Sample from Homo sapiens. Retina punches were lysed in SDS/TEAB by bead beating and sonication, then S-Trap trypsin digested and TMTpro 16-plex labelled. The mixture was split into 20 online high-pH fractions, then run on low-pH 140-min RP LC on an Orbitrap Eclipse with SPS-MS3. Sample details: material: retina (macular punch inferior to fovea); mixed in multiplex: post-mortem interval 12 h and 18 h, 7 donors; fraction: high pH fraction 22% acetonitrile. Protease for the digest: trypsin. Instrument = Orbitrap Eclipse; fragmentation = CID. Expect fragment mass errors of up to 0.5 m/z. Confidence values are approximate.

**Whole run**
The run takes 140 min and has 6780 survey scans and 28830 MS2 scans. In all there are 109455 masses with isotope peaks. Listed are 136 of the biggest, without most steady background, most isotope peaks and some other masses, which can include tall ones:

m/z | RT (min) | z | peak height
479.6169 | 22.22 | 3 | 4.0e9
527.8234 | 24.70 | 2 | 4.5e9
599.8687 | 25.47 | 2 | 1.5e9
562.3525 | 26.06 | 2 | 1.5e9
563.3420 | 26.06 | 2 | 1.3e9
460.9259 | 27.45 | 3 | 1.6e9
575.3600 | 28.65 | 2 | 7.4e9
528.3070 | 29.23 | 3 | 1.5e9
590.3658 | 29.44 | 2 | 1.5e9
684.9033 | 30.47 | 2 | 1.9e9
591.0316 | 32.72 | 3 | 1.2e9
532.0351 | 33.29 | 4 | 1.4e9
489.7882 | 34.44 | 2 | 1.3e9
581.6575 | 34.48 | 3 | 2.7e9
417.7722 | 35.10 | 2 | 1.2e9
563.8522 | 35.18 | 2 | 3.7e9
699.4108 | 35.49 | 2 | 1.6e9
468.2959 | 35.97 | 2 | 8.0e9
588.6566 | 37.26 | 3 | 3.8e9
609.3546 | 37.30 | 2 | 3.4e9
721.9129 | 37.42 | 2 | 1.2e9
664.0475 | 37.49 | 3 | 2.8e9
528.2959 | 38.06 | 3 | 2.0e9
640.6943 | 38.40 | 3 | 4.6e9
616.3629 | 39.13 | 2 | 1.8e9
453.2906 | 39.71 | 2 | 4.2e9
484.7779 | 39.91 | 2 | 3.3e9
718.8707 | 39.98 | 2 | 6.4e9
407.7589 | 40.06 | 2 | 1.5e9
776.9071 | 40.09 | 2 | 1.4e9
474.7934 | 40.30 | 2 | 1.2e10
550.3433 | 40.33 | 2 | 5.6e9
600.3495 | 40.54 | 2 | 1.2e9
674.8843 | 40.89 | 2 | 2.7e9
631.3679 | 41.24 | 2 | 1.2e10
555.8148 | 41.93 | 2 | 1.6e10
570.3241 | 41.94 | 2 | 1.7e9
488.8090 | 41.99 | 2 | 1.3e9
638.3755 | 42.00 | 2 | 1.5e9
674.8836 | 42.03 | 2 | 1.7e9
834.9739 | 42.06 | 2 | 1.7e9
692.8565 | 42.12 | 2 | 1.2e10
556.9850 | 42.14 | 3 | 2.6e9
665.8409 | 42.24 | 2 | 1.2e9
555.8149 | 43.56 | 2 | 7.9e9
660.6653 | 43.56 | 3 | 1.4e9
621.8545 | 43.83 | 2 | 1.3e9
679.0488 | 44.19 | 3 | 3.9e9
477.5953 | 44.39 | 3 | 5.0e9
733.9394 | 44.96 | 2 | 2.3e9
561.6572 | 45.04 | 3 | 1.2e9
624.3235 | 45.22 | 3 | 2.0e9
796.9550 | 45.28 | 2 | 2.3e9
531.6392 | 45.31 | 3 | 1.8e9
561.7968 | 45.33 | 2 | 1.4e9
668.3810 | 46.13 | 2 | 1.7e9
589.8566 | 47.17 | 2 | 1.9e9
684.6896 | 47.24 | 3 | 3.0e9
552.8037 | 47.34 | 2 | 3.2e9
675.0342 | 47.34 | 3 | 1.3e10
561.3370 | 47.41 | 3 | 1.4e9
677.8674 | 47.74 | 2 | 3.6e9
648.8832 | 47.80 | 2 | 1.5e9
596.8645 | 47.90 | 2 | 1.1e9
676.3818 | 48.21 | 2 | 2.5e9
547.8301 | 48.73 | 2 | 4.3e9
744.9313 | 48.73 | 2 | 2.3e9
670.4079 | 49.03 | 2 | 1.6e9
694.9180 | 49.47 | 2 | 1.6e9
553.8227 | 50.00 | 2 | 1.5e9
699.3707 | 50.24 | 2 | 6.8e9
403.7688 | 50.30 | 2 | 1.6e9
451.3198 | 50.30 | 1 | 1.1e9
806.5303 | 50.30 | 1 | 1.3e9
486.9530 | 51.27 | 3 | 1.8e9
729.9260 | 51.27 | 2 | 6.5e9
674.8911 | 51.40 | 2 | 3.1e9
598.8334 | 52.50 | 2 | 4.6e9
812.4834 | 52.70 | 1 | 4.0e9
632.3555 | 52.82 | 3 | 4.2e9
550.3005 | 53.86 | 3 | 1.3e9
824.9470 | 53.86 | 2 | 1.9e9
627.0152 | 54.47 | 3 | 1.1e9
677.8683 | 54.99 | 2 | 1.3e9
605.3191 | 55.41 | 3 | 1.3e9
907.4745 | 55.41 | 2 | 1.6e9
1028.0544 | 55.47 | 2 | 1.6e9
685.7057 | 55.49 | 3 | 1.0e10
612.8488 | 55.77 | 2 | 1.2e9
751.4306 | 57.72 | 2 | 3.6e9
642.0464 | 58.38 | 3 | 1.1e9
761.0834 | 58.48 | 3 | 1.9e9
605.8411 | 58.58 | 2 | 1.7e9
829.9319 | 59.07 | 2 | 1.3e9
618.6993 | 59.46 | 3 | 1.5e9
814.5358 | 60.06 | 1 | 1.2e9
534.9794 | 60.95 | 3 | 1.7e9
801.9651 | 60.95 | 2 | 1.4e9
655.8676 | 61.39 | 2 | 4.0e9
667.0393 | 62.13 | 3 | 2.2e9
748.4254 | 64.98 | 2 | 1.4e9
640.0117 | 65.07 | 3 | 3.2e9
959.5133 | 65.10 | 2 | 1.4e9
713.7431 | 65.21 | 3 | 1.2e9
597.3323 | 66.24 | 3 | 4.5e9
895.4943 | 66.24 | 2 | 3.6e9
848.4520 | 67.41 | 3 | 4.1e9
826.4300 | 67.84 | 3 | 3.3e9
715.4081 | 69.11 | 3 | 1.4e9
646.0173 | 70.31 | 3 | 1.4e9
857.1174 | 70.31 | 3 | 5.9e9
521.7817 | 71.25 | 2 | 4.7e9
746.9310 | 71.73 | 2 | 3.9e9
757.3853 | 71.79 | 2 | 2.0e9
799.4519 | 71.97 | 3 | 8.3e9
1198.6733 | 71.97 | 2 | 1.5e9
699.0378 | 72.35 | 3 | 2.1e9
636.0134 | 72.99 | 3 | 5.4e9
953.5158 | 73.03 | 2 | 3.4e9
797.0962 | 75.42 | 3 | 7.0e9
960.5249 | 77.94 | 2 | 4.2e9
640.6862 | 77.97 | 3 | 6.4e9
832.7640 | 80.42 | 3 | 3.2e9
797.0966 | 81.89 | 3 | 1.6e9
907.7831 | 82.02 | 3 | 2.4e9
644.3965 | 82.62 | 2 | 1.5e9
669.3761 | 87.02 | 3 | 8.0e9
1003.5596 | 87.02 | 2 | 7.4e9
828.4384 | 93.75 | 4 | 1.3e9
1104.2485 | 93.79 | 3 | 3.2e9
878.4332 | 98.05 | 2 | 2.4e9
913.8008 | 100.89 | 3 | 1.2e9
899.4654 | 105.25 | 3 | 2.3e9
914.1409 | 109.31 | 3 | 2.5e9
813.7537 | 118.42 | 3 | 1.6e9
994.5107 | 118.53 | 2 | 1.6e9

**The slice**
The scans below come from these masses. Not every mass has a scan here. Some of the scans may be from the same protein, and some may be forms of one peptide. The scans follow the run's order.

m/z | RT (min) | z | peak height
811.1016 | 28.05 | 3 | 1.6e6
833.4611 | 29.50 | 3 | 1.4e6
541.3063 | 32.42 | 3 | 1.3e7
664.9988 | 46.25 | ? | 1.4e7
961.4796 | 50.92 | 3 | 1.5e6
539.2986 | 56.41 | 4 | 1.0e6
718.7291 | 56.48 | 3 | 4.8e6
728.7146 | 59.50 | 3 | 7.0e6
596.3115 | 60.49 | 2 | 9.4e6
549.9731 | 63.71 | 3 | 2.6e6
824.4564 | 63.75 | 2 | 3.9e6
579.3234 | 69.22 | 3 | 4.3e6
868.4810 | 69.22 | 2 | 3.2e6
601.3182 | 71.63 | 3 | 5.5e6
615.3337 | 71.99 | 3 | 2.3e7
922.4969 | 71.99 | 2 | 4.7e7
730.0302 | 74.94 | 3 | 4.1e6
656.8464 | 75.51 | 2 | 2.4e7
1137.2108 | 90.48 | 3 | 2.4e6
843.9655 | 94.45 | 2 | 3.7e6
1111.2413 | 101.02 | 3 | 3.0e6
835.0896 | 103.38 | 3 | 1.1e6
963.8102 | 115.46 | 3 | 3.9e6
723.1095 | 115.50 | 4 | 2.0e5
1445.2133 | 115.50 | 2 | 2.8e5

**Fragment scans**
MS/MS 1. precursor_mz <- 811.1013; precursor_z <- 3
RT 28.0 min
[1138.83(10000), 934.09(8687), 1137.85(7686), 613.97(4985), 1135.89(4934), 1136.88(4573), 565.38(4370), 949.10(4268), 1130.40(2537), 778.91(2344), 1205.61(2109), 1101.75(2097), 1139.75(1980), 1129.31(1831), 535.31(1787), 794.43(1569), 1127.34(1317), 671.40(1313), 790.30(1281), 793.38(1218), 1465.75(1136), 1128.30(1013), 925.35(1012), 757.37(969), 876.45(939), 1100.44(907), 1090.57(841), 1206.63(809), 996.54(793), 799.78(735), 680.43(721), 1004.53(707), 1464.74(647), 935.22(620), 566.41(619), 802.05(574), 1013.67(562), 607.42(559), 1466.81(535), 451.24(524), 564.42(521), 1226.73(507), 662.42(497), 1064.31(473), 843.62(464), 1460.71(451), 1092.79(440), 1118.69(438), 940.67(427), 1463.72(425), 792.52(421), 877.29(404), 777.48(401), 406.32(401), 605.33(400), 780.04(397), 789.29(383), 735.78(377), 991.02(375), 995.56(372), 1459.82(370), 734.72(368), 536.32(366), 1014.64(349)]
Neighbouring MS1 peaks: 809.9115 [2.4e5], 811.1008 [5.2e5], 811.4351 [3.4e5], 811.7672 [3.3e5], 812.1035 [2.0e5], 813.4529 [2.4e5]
Peak assignments:
451.24 y1 +K(tmtpro)
565.38 y3 +GG
680.43 y4 +D
794.43 y5 +N
1226.73 y6 +K(tmtpro)
613.97 y6^2+
671.40 y7^2+ +D
843.62 y10^2+ +SQE
949.10 y12^2+ +PN
1013.67 y13^2+ +E
406.32 b1 +(tmtpro)-T
535.31 b2 +E
1090.57 b7
1205.61 b8 +D
876.45 b10^2+ +K(tmtpro)N
934.09 b11^2+ +D
991.02 b13^2+ +GG
777.48 y5-NH3
925.35 b11-H2O^2+ or b11-NH3^2+
536.32 b2 isotope
566.41 y3 isotope
1206.63 b8 isotope
Match: (tmtpro)-TEPNSQEDK(tmtpro)NDGGK(tmtpro) (secure)
Source protein: LIM and calponin homology domains-containing protein 1 (LIMCH1, Q9UPQ0)

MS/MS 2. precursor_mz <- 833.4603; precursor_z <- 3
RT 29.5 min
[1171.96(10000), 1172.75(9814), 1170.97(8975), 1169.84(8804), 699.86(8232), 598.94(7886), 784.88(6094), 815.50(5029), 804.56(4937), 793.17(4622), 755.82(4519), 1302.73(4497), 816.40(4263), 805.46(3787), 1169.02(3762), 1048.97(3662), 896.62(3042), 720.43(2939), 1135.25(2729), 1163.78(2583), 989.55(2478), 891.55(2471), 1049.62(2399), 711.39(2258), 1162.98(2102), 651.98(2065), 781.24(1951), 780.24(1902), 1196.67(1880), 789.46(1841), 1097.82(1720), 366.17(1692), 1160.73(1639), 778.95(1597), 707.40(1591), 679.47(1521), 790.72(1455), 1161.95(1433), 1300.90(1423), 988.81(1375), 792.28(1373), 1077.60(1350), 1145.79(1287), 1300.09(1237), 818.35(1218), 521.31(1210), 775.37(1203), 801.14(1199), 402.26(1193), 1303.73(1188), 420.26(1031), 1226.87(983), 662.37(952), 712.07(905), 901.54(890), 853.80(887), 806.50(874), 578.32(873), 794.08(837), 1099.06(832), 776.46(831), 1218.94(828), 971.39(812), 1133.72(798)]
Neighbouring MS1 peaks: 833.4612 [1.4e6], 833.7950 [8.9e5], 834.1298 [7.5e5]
Peak assignments:
402.26 y4
891.55 y6 +GK(tmtpro)
1077.60 y8 +GE
1302.73 y10 +PQ
651.98 y10^2+
896.62 y12^2+ +GK(tmtpro)
989.55 y14^2+ +GE
521.31 b2 +(tmtpro)-SE
578.32 b3 +G
707.40 b4 +E
1196.67 b6 +GK(tmtpro)
598.94 b6^2+
711.39 b8^2+ +PQ
804.56 b10^2+ +GE
1048.97 b12^2+ +GK(tmtpro)
699.86 b12^3+
1097.82 b13^2+ +P
755.82 b14^3+ +A
784.88 b15^3+ +S
1303.73 y10 isotope
Match: (tmtpro)-SEGEGK(tmtpro)PQGEGK(tmtpro)PASQ (secure)
Source protein: Transcription elongation factor A protein-like 6 (TCEAL6, Q6IPX3) (or a close relative)

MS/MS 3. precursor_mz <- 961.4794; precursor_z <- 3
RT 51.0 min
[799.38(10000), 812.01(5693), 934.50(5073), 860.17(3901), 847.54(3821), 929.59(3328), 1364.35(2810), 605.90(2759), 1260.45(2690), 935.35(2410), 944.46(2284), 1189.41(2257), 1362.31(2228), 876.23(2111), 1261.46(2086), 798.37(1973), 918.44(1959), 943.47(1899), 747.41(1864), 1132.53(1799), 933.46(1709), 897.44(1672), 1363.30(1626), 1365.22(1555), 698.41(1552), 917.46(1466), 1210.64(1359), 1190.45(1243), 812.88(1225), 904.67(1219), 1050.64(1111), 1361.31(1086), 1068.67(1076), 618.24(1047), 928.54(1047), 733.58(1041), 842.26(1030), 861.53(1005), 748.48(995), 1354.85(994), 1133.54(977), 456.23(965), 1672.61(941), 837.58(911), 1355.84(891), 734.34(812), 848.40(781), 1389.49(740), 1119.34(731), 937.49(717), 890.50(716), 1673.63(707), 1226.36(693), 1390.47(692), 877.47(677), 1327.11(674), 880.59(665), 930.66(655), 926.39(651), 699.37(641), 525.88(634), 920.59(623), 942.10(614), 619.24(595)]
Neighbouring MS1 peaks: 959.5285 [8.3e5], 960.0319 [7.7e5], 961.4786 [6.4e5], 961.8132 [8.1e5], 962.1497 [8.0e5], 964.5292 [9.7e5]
Peak assignments:
618.24 y5
876.23 y7 +EE
1132.53 y11
1189.41 y12 +G
1260.45 y13 +A
1389.49 y14 +E
1672.61 y16 +PW
937.49 b3 +(tmtpro)-K(tmtpro)AE
1050.64 b4 +I
525.88 b4^2+
1210.64 b5 +C(cam)
605.90 b5^2+
812.01 b8^2+ +PWE
847.54 b9^2+ +A
904.67 b11^2+ +GG
933.46 b12^2+ +G
1068.67 b15^2+ +AAE
1226.36 b18^2+ +EGE
1354.85 b20^2+ +QE
920.59 b3-NH3
747.41 y6 or b7^2+
1133.54 y11 isotope
1190.45 y12 isotope
1261.46 y13 isotope
1390.47 y14 isotope
1673.63 y16 isotope
Match: (tmtpro)-K(tmtpro)AEIC(cam)PWEAGGGAAEEGEQER (secure)
Source protein: Probable G-protein coupled receptor 179 (GPR179, Q6PRD1)

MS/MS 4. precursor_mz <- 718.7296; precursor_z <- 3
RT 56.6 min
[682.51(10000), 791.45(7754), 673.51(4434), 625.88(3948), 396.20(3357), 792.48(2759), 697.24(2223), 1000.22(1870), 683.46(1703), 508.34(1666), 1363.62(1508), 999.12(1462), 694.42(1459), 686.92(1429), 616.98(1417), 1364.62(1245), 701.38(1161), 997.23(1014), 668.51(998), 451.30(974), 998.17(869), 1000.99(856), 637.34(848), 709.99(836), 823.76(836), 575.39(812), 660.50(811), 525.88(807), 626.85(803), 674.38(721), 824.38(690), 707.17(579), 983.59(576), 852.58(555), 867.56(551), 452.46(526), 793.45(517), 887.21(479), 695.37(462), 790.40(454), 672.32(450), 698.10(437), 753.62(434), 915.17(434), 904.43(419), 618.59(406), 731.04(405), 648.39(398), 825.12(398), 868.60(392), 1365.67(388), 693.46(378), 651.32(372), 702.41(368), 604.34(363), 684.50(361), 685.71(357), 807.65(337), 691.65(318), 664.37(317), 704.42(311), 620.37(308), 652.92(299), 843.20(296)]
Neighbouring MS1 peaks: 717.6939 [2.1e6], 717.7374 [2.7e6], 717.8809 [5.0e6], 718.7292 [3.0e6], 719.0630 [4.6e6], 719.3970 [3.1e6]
Peak assignments:
451.30 y1 +K(tmtpro)
508.34 y2 +G
637.34 y3 +E
694.42 y4 +G
791.45 y5 +P
790.40 b4
525.88 b6^2+ +ME
575.39 b7^2+ +V
625.88 b8^2+ +T
1363.62 b9 +L
682.51 b9^2+
731.04 b10^2+ +P
823.76 b12^2+ +GE
852.58 b13^2+ +G
620.37 y3-NH3
616.98 b8-H2O^2+
673.51 b9-H2O^2+
396.20 y5^2+ or b4^2+
695.37 y4 isotope
792.48 y5 isotope
Match: (tmtpro)-DRVDMEVTLPGEGK(tmtpro) (secure)
Source protein: Protein argonaute-4 (AGO4, Q9HCK5)

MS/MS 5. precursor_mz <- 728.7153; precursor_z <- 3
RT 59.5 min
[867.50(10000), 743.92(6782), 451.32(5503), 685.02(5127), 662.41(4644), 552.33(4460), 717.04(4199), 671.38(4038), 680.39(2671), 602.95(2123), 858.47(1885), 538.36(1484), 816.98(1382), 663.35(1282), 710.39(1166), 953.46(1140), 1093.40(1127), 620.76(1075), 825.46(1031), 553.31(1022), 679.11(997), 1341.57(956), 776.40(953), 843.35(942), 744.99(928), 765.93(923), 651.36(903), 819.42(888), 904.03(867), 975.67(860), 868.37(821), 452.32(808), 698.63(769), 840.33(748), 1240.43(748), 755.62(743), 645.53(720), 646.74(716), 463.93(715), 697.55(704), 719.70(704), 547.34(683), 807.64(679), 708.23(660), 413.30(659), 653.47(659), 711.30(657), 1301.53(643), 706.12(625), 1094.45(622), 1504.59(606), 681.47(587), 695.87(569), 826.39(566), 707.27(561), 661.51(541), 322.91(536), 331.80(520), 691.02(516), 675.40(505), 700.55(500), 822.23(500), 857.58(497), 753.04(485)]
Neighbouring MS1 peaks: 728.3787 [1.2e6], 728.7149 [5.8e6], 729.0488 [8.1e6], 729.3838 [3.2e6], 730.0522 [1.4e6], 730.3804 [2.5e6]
Peak assignments:
451.32 y1 +K(tmtpro)
552.33 y2 +T
680.39 y3 +Q
843.35 y4 +Y
661.51 y8^2+
819.42 y11^2+ +DIS
776.40 b4
1093.40 b7 +STE
547.34 b7^2+
1240.43 b8 +F
620.76 b8^2+
1341.57 b9 +T
671.38 b9^2+
1504.59 b10 +Y
816.98 b11^2+ +Q
867.50 b12^2+ +T
825.46 y4-H2O
695.87 y9-H2O^2+
538.36 b7-H2O^2+
743.92 b10-H2O^2+
858.47 b12-H2O^2+
662.41 b9-H2O^2+ or y3-H2O
452.32 y1 isotope
553.31 y2 isotope
681.47 y3 isotope
1094.45 b7 isotope
Match: (tmtpro)-QN(deam)DISTEFTYQTK(tmtpro) (favoured); else (tmtpro)-Q(deam)NDISTEFTYQTK(tmtpro) (outside chance)
Source protein: Ribokinase (RBKS, Q9H477)

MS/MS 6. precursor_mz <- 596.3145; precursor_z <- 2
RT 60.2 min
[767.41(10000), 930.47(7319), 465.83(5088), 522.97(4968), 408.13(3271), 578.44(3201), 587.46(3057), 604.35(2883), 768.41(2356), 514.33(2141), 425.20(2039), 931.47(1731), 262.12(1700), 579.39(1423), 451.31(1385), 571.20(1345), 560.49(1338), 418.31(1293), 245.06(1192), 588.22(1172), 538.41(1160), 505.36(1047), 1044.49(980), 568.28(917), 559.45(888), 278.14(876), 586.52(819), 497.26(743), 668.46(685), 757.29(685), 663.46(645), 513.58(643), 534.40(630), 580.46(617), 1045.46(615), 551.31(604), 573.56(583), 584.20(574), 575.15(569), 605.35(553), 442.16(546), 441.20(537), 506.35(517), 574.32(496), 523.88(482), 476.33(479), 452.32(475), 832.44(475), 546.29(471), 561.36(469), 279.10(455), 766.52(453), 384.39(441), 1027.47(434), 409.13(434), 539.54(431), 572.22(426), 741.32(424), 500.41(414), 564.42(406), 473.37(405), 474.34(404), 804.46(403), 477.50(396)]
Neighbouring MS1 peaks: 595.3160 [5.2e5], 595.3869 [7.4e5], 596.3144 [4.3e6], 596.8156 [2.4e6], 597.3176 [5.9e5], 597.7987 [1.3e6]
Peak assignments:
262.12 y2 +NE
425.20 y3 +Y
588.22 y4 +Y
418.31 b1 +(tmtpro)-I
505.36 b2 +S
604.35 b3 +V
767.41 b4 +Y
930.47 b5 +Y
1044.49 b6 +N
245.06 y2-NH3
408.13 y3-NH3
571.20 y4-NH3
757.29 y6-NH3
1027.47 b6-NH3
587.46 prec-H2O^2+
409.13 y3-NH3 isotope
572.22 y4-NH3 isotope
605.35 b3 isotope
768.41 b4 isotope
931.47 b5 isotope
1045.46 b6 isotope
Match: (tmtpro)-ISVYYNE (secure)
Source protein: Tubulin beta chain (TUBB, P07437) (or a close relative)

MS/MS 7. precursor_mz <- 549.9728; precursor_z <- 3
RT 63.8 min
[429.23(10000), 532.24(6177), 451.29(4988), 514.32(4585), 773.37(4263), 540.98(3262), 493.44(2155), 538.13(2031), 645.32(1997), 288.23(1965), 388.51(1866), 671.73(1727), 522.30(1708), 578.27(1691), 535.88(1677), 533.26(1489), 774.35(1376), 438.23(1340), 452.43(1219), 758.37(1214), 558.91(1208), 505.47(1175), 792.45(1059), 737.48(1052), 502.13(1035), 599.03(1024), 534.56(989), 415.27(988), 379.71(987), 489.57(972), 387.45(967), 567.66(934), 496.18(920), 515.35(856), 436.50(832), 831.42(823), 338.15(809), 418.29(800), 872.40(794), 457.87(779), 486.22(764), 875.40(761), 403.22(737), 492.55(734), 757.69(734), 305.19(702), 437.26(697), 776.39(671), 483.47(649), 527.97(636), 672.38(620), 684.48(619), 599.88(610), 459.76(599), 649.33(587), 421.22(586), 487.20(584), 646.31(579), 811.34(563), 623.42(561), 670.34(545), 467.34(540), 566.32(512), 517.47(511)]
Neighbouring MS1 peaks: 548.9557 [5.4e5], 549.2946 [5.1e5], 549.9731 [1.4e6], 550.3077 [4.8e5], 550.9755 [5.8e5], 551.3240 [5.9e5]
Peak assignments:
288.23 y2 +IR
403.22 y3 +D
532.24 y4 +E
645.32 y5 +L
773.37 y6 +Q
387.45 y6^2+
872.40 y7 +V
535.88 y9^2+ +PT
418.29 b1 +(tmtpro)-L
578.27 b2 +C(cam)
776.39 b4 +PT
875.40 b5 +V
438.23 b5^2+
558.91 b7^2+ +QL
623.42 b8^2+ +E
737.48 b10^2+ +DI
758.37 b4-H2O
429.23 b5-H2O^2+
493.44 b6-H2O^2+
533.26 y4 isotope
646.31 y5 isotope
774.35 y6 isotope
Match: (tmtpro)-LC(cam)PTVQLEDIR (secure)
Source protein: Transient receptor potential cation channel subfamily V member 2 (TRPV2, Q9Y5S1)

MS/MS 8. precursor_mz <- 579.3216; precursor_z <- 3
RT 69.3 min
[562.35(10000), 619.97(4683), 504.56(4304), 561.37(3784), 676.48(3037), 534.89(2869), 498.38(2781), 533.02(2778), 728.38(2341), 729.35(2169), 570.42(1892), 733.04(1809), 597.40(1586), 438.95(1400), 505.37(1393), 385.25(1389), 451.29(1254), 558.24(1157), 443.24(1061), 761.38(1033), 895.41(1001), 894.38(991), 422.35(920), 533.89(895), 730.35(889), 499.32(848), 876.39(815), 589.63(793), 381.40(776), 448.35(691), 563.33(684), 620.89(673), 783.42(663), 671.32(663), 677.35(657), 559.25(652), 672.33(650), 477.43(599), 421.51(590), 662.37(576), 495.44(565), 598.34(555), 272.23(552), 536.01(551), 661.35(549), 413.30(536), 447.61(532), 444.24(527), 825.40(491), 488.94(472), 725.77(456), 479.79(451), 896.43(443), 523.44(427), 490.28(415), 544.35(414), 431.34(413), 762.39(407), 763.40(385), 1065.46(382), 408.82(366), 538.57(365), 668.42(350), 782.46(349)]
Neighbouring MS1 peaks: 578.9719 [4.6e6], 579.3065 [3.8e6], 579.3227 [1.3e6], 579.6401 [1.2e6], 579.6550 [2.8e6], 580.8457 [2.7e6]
Peak assignments:
272.23 y2 +PR
385.25 y3 +I
498.38 y4 +I
597.40 y5 +V
668.42 y6 +A
783.42 y7 +D
662.37 b3 +(tmtpro)-LED
825.40 b4 +Y
534.89 b6^2+ +QD
570.42 b7^2+ +A
619.97 b8^2+ +V
676.48 b9^2+ +I
733.04 b10^2+ +I
561.37 b7-H2O^2+
499.32 y4 isotope
598.34 y5 isotope
Match: (tmtpro)-LEDYQDAVIIPR (probable)
Source protein: Endoribonuclease Dicer (DICER1, Q9UPY3)

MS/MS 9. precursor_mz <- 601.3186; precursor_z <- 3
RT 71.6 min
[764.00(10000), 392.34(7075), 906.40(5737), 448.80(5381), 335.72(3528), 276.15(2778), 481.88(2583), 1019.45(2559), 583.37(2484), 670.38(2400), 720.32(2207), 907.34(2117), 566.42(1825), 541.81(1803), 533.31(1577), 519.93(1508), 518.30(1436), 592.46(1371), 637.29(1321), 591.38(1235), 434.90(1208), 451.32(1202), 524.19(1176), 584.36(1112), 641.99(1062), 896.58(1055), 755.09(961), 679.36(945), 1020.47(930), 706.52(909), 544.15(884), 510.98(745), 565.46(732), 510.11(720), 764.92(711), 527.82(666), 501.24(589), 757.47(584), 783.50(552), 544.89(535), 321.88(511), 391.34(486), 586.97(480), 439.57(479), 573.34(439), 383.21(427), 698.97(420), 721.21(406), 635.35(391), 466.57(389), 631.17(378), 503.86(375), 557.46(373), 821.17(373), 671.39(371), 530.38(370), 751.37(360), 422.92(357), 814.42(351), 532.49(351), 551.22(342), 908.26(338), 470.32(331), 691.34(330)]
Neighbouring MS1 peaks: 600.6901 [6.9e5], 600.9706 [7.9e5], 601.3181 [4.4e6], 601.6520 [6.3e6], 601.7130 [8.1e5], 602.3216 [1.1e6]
Peak assignments:
276.15 y2 +TR
591.38 y5 +AED
720.32 y6 +E
906.40 y7 +W
1019.45 y8 +I
635.35 y10^2+ +HL
533.31 b2 +(tmtpro)-LD
670.38 b3 +H
335.72 b3^2+
783.50 b4 +L
392.34 b4^2+
896.58 b5 +I
448.80 b5^2+
541.81 b6^2+ +W
641.99 b8^2+ +EA
706.52 b9^2+ +E
764.00 b10^2+ +D
814.42 b11^2+ +T
573.34 y5-H2O
755.09 b10-H2O^2+
671.39 b3 isotope
721.21 y6 isotope
907.34 y7 isotope
1020.47 y8 isotope
Match: (tmtpro)-LDHLIWEAEDTR (secure)
Source protein: Laminin subunit beta-2 (LAMB2, P55268)

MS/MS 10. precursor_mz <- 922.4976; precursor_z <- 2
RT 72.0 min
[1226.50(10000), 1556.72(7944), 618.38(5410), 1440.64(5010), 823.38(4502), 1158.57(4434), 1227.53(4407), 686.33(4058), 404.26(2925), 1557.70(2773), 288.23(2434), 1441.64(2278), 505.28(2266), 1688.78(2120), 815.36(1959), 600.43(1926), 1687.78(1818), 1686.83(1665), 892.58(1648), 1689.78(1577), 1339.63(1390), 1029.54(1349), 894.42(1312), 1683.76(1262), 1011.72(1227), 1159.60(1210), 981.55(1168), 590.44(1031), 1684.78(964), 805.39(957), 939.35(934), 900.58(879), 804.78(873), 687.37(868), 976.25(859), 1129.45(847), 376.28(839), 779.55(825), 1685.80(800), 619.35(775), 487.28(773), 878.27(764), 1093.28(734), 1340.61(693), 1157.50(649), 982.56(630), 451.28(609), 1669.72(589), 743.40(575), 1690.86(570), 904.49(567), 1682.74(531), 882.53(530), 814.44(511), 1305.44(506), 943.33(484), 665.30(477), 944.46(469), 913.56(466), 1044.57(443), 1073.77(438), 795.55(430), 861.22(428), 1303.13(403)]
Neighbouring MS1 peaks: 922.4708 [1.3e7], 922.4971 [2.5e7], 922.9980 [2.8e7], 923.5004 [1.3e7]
Peak assignments:
288.23 y2 +IR
686.33 y5 +PWD
815.36 y6 +E
1129.45 y9 +GQE
1226.50 y10 +P
1339.63 y11 +L
1440.64 y12 +T
404.26 b1 +(tmtpro)-V
505.28 b2 +T
618.38 b3 +L
900.58 b6 +PGQ
1029.54 b7 +E
1158.57 b8 +E
1556.72 b11 +PWD
1669.72 b12 +I
487.28 b2-H2O
600.43 b3-H2O
882.53 b6-H2O
376.28 a1
590.44 a3
913.56 prec-H2O^2+
619.35 b3 isotope
687.37 y5 isotope
1159.60 b8 isotope
1227.53 y10 isotope
1340.61 y11 isotope
1557.70 b11 isotope
Match: (tmtpro)-VTLPGQEEPWDIR (secure)
Source protein: Ubiquitin-related modifier 1 (URM1, Q9BTM9)

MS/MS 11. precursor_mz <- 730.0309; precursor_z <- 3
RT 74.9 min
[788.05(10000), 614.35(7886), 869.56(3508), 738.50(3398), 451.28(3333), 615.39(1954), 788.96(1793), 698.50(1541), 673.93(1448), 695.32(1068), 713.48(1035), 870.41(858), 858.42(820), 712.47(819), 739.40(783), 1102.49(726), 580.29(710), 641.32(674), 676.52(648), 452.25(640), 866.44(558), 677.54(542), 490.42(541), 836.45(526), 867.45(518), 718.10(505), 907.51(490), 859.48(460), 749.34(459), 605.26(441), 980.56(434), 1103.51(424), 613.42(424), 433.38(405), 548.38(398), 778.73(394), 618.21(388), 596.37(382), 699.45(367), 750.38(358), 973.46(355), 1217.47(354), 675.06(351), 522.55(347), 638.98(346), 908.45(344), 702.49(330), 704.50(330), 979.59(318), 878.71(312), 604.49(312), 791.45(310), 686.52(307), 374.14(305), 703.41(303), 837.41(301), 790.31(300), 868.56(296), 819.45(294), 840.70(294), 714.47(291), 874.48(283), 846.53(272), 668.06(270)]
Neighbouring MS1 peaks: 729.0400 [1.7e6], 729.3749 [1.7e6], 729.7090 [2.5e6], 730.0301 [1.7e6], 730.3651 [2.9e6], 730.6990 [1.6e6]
Peak assignments:
451.28 y1 +K(tmtpro)
614.35 y2 +Y
713.48 y3 +V
580.29 b3 +(tmtpro)-GAF
858.42 b5 +FM
973.46 b6 +D
1102.49 b7 +E
1217.47 b8 +D
673.93 b9^2+ +E
738.50 b10^2+ +E
788.05 b11^2+ +V
869.56 b12^2+ +Y
596.37 y2-H2O
695.32 y3-H2O
452.25 y1 isotope
615.39 y2 isotope
714.47 y3 isotope
859.48 b5 isotope
1103.51 b7 isotope
Match: (tmtpro)-GAFFMDEDEEVYK(tmtpro) (secure)
Source protein: Microfibrillar-associated protein 1 (MFAP1, P55081)

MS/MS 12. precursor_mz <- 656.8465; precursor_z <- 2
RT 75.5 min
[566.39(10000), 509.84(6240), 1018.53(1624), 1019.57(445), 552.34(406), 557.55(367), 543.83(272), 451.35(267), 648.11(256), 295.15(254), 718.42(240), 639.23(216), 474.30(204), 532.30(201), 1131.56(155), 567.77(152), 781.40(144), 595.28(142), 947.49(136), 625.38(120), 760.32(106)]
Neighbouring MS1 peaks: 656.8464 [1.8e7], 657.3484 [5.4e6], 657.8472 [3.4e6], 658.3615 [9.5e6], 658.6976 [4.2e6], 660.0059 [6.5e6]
Peak assignments:
295.15 y2 +LY
595.28 y5 +DNA
532.30 b2 +(tmtpro)-QV
718.42 b3 +W
947.49 b5 +DN
1018.53 b6 +A
1131.56 b7 +L
1019.57 b6 isotope
Match: (tmtpro)-QVWDNALY (probable)
Source protein: Synaptic vesicle glycoprotein 2B (SV2B, Q7L1I2)

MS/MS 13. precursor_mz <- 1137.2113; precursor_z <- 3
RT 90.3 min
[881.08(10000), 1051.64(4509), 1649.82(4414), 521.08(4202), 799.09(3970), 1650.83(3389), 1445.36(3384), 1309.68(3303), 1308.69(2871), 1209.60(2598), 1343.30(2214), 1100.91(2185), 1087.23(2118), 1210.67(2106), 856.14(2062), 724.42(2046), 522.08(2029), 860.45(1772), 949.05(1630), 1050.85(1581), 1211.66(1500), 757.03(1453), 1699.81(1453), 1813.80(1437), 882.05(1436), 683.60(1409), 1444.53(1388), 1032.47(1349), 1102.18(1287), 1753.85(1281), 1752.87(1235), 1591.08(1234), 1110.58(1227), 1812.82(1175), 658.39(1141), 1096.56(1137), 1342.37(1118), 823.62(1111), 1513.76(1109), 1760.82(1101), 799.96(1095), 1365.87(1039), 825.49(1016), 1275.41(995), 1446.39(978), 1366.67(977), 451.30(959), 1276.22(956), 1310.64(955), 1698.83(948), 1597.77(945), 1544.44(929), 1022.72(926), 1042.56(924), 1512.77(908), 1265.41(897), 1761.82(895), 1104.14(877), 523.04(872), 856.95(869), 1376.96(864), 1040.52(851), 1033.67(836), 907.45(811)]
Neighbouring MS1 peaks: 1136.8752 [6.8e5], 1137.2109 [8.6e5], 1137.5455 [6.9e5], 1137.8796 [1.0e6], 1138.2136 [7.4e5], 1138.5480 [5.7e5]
Peak assignments:
451.30 y1 +K(tmtpro)
724.42 y4 +DTG
823.62 y5 +V
1040.52 y7 +C(cam)G
521.08 y7^2+
799.09 y12^2+
856.14 y13^2+ +N
949.05 y14^2+ +W
1022.72 y15^2+ +F
1050.85 y16^2+ +G
1100.91 y17^2+ +V
1110.58 b7
1209.60 b8 +V
1308.69 b9 +V
1365.87 b10 +G
1512.77 b11 +F
1698.83 b12 +W
1812.82 b13 +N
1265.41 b19^2+
1343.30 b21^2+ +GV
1210.67 b8 isotope
1813.80 b13 isotope
Match: (tmtpro)-AVEEDDFVVGFWNPSEENC(cam)GVDTGK(tmtpro) selected as M+1 (favoured)
Source protein: Endoribonuclease Dicer (DICER1, Q9UPY3), if the peptide is right

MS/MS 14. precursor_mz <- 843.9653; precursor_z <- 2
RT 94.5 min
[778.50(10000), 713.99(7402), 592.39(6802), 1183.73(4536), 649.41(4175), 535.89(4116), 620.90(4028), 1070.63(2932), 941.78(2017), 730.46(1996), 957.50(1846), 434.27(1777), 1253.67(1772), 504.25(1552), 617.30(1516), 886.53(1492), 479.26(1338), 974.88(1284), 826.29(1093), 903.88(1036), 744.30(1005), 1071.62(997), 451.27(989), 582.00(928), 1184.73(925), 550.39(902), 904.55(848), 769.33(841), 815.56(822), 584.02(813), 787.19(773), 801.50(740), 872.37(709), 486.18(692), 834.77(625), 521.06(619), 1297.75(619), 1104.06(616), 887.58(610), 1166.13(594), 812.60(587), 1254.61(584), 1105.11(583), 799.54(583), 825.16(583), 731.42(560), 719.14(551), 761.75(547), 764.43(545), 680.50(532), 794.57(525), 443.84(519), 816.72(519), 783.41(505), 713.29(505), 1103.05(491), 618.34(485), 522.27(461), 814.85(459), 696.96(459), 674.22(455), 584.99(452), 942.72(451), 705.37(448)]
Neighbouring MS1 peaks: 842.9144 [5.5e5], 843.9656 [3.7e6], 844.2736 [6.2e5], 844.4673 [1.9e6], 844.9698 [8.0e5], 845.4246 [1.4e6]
Peak assignments:
504.25 y5
617.30 y6 +L
730.46 y7 +L
801.50 y8 +A
1253.67 y14
434.27 b1 +(tmtpro)-E
744.30 b5
815.56 b6 +A
886.53 b7 +A
957.50 b8 +A
1070.63 b9 +L
1183.73 b10 +L
1297.75 b12 +GG
486.18 y5-H2O
783.41 y8-H2O
618.34 y6 isotope
731.42 y7 isotope
816.72 b6 isotope
887.58 b7 isotope
1071.62 b9 isotope
1184.73 b10 isotope
1254.61 y14 isotope
Match: (tmtpro)-EPAAAAAALLGGEEI (secure)
Source protein: Dickkopf-related protein 3 (DKK3, Q9UBP4)

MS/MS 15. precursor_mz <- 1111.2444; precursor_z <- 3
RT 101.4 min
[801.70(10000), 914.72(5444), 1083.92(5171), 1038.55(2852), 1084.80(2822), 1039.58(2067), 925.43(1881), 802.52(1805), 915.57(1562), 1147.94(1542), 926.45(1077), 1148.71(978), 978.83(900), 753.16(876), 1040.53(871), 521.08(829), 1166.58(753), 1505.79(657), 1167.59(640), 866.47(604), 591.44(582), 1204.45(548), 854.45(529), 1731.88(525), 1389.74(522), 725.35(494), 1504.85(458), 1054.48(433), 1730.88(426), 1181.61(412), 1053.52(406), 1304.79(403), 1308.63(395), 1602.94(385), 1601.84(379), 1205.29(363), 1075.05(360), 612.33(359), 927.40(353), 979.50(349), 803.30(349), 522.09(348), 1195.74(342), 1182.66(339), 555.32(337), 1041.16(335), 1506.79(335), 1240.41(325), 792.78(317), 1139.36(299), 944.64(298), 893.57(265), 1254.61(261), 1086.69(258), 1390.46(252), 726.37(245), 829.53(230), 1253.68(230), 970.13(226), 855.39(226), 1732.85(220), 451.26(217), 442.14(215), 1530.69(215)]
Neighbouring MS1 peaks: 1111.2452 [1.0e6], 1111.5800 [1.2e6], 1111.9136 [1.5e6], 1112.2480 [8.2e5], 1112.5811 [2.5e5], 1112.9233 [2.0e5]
Peak assignments:
451.26 y1 +K(tmtpro)
866.47 y5
1181.61 y8 +PAF
591.44 y8^2+
978.83 y15^2+
1083.92 y17^2+ +PL
1147.94 y18^2+ +Q
442.14 b4
555.32 b5 +L
612.33 b6 +G
725.35 b7 +L
854.45 b8 +E
925.43 b9 +A
1038.55 b10 +L
1166.58 b11 +Q
801.70 b15^2+
753.16 b14^2+ or y11^2+
914.72 y14^2+ or b17^2+
726.37 b7 isotope
855.39 b8 isotope
926.45 b9 isotope
1039.58 b10 isotope
1167.59 b11 isotope
1182.66 y8 isotope
Match: (ac)-AC(cam)PALGLEALQPLQPEPPPEPAFSEAQK(tmtpro) (secure)
Source protein: LIM and calponin homology domains-containing protein 1 (LIMCH1, Q9UPQ0)

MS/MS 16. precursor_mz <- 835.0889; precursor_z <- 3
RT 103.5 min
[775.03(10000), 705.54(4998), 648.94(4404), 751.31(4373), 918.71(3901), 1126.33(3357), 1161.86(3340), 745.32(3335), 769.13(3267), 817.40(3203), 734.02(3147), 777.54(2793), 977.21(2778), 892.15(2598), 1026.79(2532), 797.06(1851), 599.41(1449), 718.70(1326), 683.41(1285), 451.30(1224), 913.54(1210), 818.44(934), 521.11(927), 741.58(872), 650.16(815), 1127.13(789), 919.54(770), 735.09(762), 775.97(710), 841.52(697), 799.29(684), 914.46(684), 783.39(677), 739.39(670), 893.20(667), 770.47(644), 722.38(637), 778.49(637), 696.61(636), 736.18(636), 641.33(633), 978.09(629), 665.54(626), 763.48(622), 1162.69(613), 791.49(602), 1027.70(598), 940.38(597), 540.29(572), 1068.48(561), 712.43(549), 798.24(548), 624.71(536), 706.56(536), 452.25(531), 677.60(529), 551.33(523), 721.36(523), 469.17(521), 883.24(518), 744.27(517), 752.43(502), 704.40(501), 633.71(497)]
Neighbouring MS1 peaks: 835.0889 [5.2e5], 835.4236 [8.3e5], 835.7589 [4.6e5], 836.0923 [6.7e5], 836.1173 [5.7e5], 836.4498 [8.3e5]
Peak assignments:
551.33 y5
721.36 y7 +AV
940.38 b5
1068.48 b6 +Q
599.41 b7^2+ +E
648.94 b8^2+ +V
705.54 b9^2+ +I
734.02 b10^2+ +G
777.54 b11^2+ +S
892.15 b14^2+ +GAT
977.21 b16^2+ +AV
1026.79 b17^2+ +V
1126.33 b19^2+ +QA
1161.86 b20^2+ +A
704.40 y7-NH3
797.06 b12-H2O^2+
918.71 b15-H2O^2+
Match: (tmtpro)-DDYELQEVIGSGATAVVQAAY (probable)
Source protein: Serine/threonine-protein kinase OSR1 (OXSR1, O95747)

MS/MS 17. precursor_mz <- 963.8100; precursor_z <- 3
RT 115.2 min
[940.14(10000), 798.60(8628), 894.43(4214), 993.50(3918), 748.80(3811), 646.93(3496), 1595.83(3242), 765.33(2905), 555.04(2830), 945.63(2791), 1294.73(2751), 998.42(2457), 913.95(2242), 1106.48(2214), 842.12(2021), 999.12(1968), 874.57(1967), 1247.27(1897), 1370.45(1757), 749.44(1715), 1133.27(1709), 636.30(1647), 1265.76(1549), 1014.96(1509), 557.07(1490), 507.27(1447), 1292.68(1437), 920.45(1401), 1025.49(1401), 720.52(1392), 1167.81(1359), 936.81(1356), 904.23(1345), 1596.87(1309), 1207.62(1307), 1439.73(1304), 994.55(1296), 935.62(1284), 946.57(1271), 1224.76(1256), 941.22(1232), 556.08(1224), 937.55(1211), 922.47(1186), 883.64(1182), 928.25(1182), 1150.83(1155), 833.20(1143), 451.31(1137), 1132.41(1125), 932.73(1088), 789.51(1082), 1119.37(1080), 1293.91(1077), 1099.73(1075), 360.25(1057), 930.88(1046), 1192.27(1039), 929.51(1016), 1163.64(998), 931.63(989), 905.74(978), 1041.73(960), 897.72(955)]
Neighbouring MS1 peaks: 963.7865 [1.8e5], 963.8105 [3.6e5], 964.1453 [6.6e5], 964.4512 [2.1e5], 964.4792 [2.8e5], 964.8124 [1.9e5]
Peak assignments:
360.25 y3 +GQR
507.27 y4 +F
636.30 y5 +E
765.33 y6 +E
894.43 y7 +E
993.50 y8 +V
1106.48 y9 +L
1207.62 y10 +T
1294.73 y11 +S
928.25 y16^2+
789.51 b4
920.45 b5 +M
1163.64 b7 +DQ
1292.68 b8 +E
646.93 b8^2+
1439.73 b9 +F
748.80 b10^2+ +G
1595.83 b11 +V
798.60 b11^2+
842.12 b12^2+ +S
998.42 b15^2+ +TLV
1192.27 b18^2+ +EEE
1265.76 b19^2+ +F
883.64 b13-H2O^2+
940.14 b14-H2O^2+
994.55 y8 isotope
1596.87 b11 isotope
Match: (tmtpro)-LLEEMDQEFGVSTLVEEEFGQR (secure)
Source protein: U4/U6.U5 tri-snRNP-associated protein 1 (SART1, O43290)

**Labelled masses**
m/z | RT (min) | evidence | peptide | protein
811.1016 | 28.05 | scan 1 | (tmtpro)-TEPNSQEDK(tmtpro)NDGGK(tmtpro) | LIMCH1
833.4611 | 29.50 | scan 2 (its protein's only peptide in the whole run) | (tmtpro)-SEGEGK(tmtpro)PQGEGK(tmtpro)PASQ | TCEAL6 (or a close relative) (rests on one peptide)
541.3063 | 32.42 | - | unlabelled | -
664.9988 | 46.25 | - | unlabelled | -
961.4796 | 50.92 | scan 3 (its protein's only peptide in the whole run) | (tmtpro)-K(tmtpro)AEIC(cam)PWEAGGGAAEEGEQER | GPR179 (rests on one peptide)
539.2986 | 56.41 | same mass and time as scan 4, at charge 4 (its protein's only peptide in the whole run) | (tmtpro)-DRVDMEVTLPGEGK(tmtpro) | AGO4 (rests on one peptide)
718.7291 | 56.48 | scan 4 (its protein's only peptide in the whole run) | (tmtpro)-DRVDMEVTLPGEGK(tmtpro) | AGO4 (rests on one peptide)
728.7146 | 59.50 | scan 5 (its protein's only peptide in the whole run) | (tmtpro)-QN(deam)DISTEFTYQTK(tmtpro) (site uncertain) | RBKS (rests on one peptide)
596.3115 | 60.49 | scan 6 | (tmtpro)-ISVYYNE | TUBB (or a close relative)
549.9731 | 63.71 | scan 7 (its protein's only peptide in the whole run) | (tmtpro)-LC(cam)PTVQLEDIR | TRPV2 (rests on one peptide)
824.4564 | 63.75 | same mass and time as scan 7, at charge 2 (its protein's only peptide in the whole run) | (tmtpro)-LC(cam)PTVQLEDIR | TRPV2 (rests on one peptide)
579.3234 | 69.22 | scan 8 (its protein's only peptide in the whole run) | (tmtpro)-LEDYQDAVIIPR | DICER1 (rests on one peptide)
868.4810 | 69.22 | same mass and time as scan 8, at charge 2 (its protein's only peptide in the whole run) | (tmtpro)-LEDYQDAVIIPR | DICER1 (rests on one peptide)
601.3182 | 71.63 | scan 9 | (tmtpro)-LDHLIWEAEDTR | LAMB2
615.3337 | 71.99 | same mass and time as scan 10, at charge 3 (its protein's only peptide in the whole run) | (tmtpro)-VTLPGQEEPWDIR | URM1 (rests on one peptide)
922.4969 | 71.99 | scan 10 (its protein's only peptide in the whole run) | (tmtpro)-VTLPGQEEPWDIR | URM1 (rests on one peptide)
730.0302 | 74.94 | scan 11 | (tmtpro)-GAFFMDEDEEVYK(tmtpro) | MFAP1
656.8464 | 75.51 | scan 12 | (tmtpro)-QVWDNALY | SV2B
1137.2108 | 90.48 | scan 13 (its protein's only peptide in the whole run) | (tmtpro)-AVEEDDFVVGFWNPSEENC(cam)GVDTGK(tmtpro) selected as M+1 (uncertain) | DICER1, if the peptide is right (rests on one peptide)
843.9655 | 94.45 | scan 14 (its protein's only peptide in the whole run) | (tmtpro)-EPAAAAAALLGGEEI | DKK3 (rests on one peptide)
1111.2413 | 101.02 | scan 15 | (ac)-AC(cam)PALGLEALQPLQPEPPPEPAFSEAQK(tmtpro) | LIMCH1
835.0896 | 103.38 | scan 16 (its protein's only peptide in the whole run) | (tmtpro)-DDYELQEVIGSGATAVVQAAY | OXSR1 (rests on one peptide)
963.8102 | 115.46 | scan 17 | (tmtpro)-LLEEMDQEFGVSTLVEEEFGQR | SART1
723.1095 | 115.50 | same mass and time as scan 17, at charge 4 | (tmtpro)-LLEEMDQEFGVSTLVEEEFGQR | SART1
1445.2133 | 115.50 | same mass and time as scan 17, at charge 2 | (tmtpro)-LLEEMDQEFGVSTLVEEEFGQR | SART1

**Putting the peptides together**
- Scans 1 and 15: 2 peptides of LIM and calponin homology domains-containing protein 1 (LIMCH1, Q9UPQ0). These scans cover residues 2-29 and 633-646 of its 1083 residues.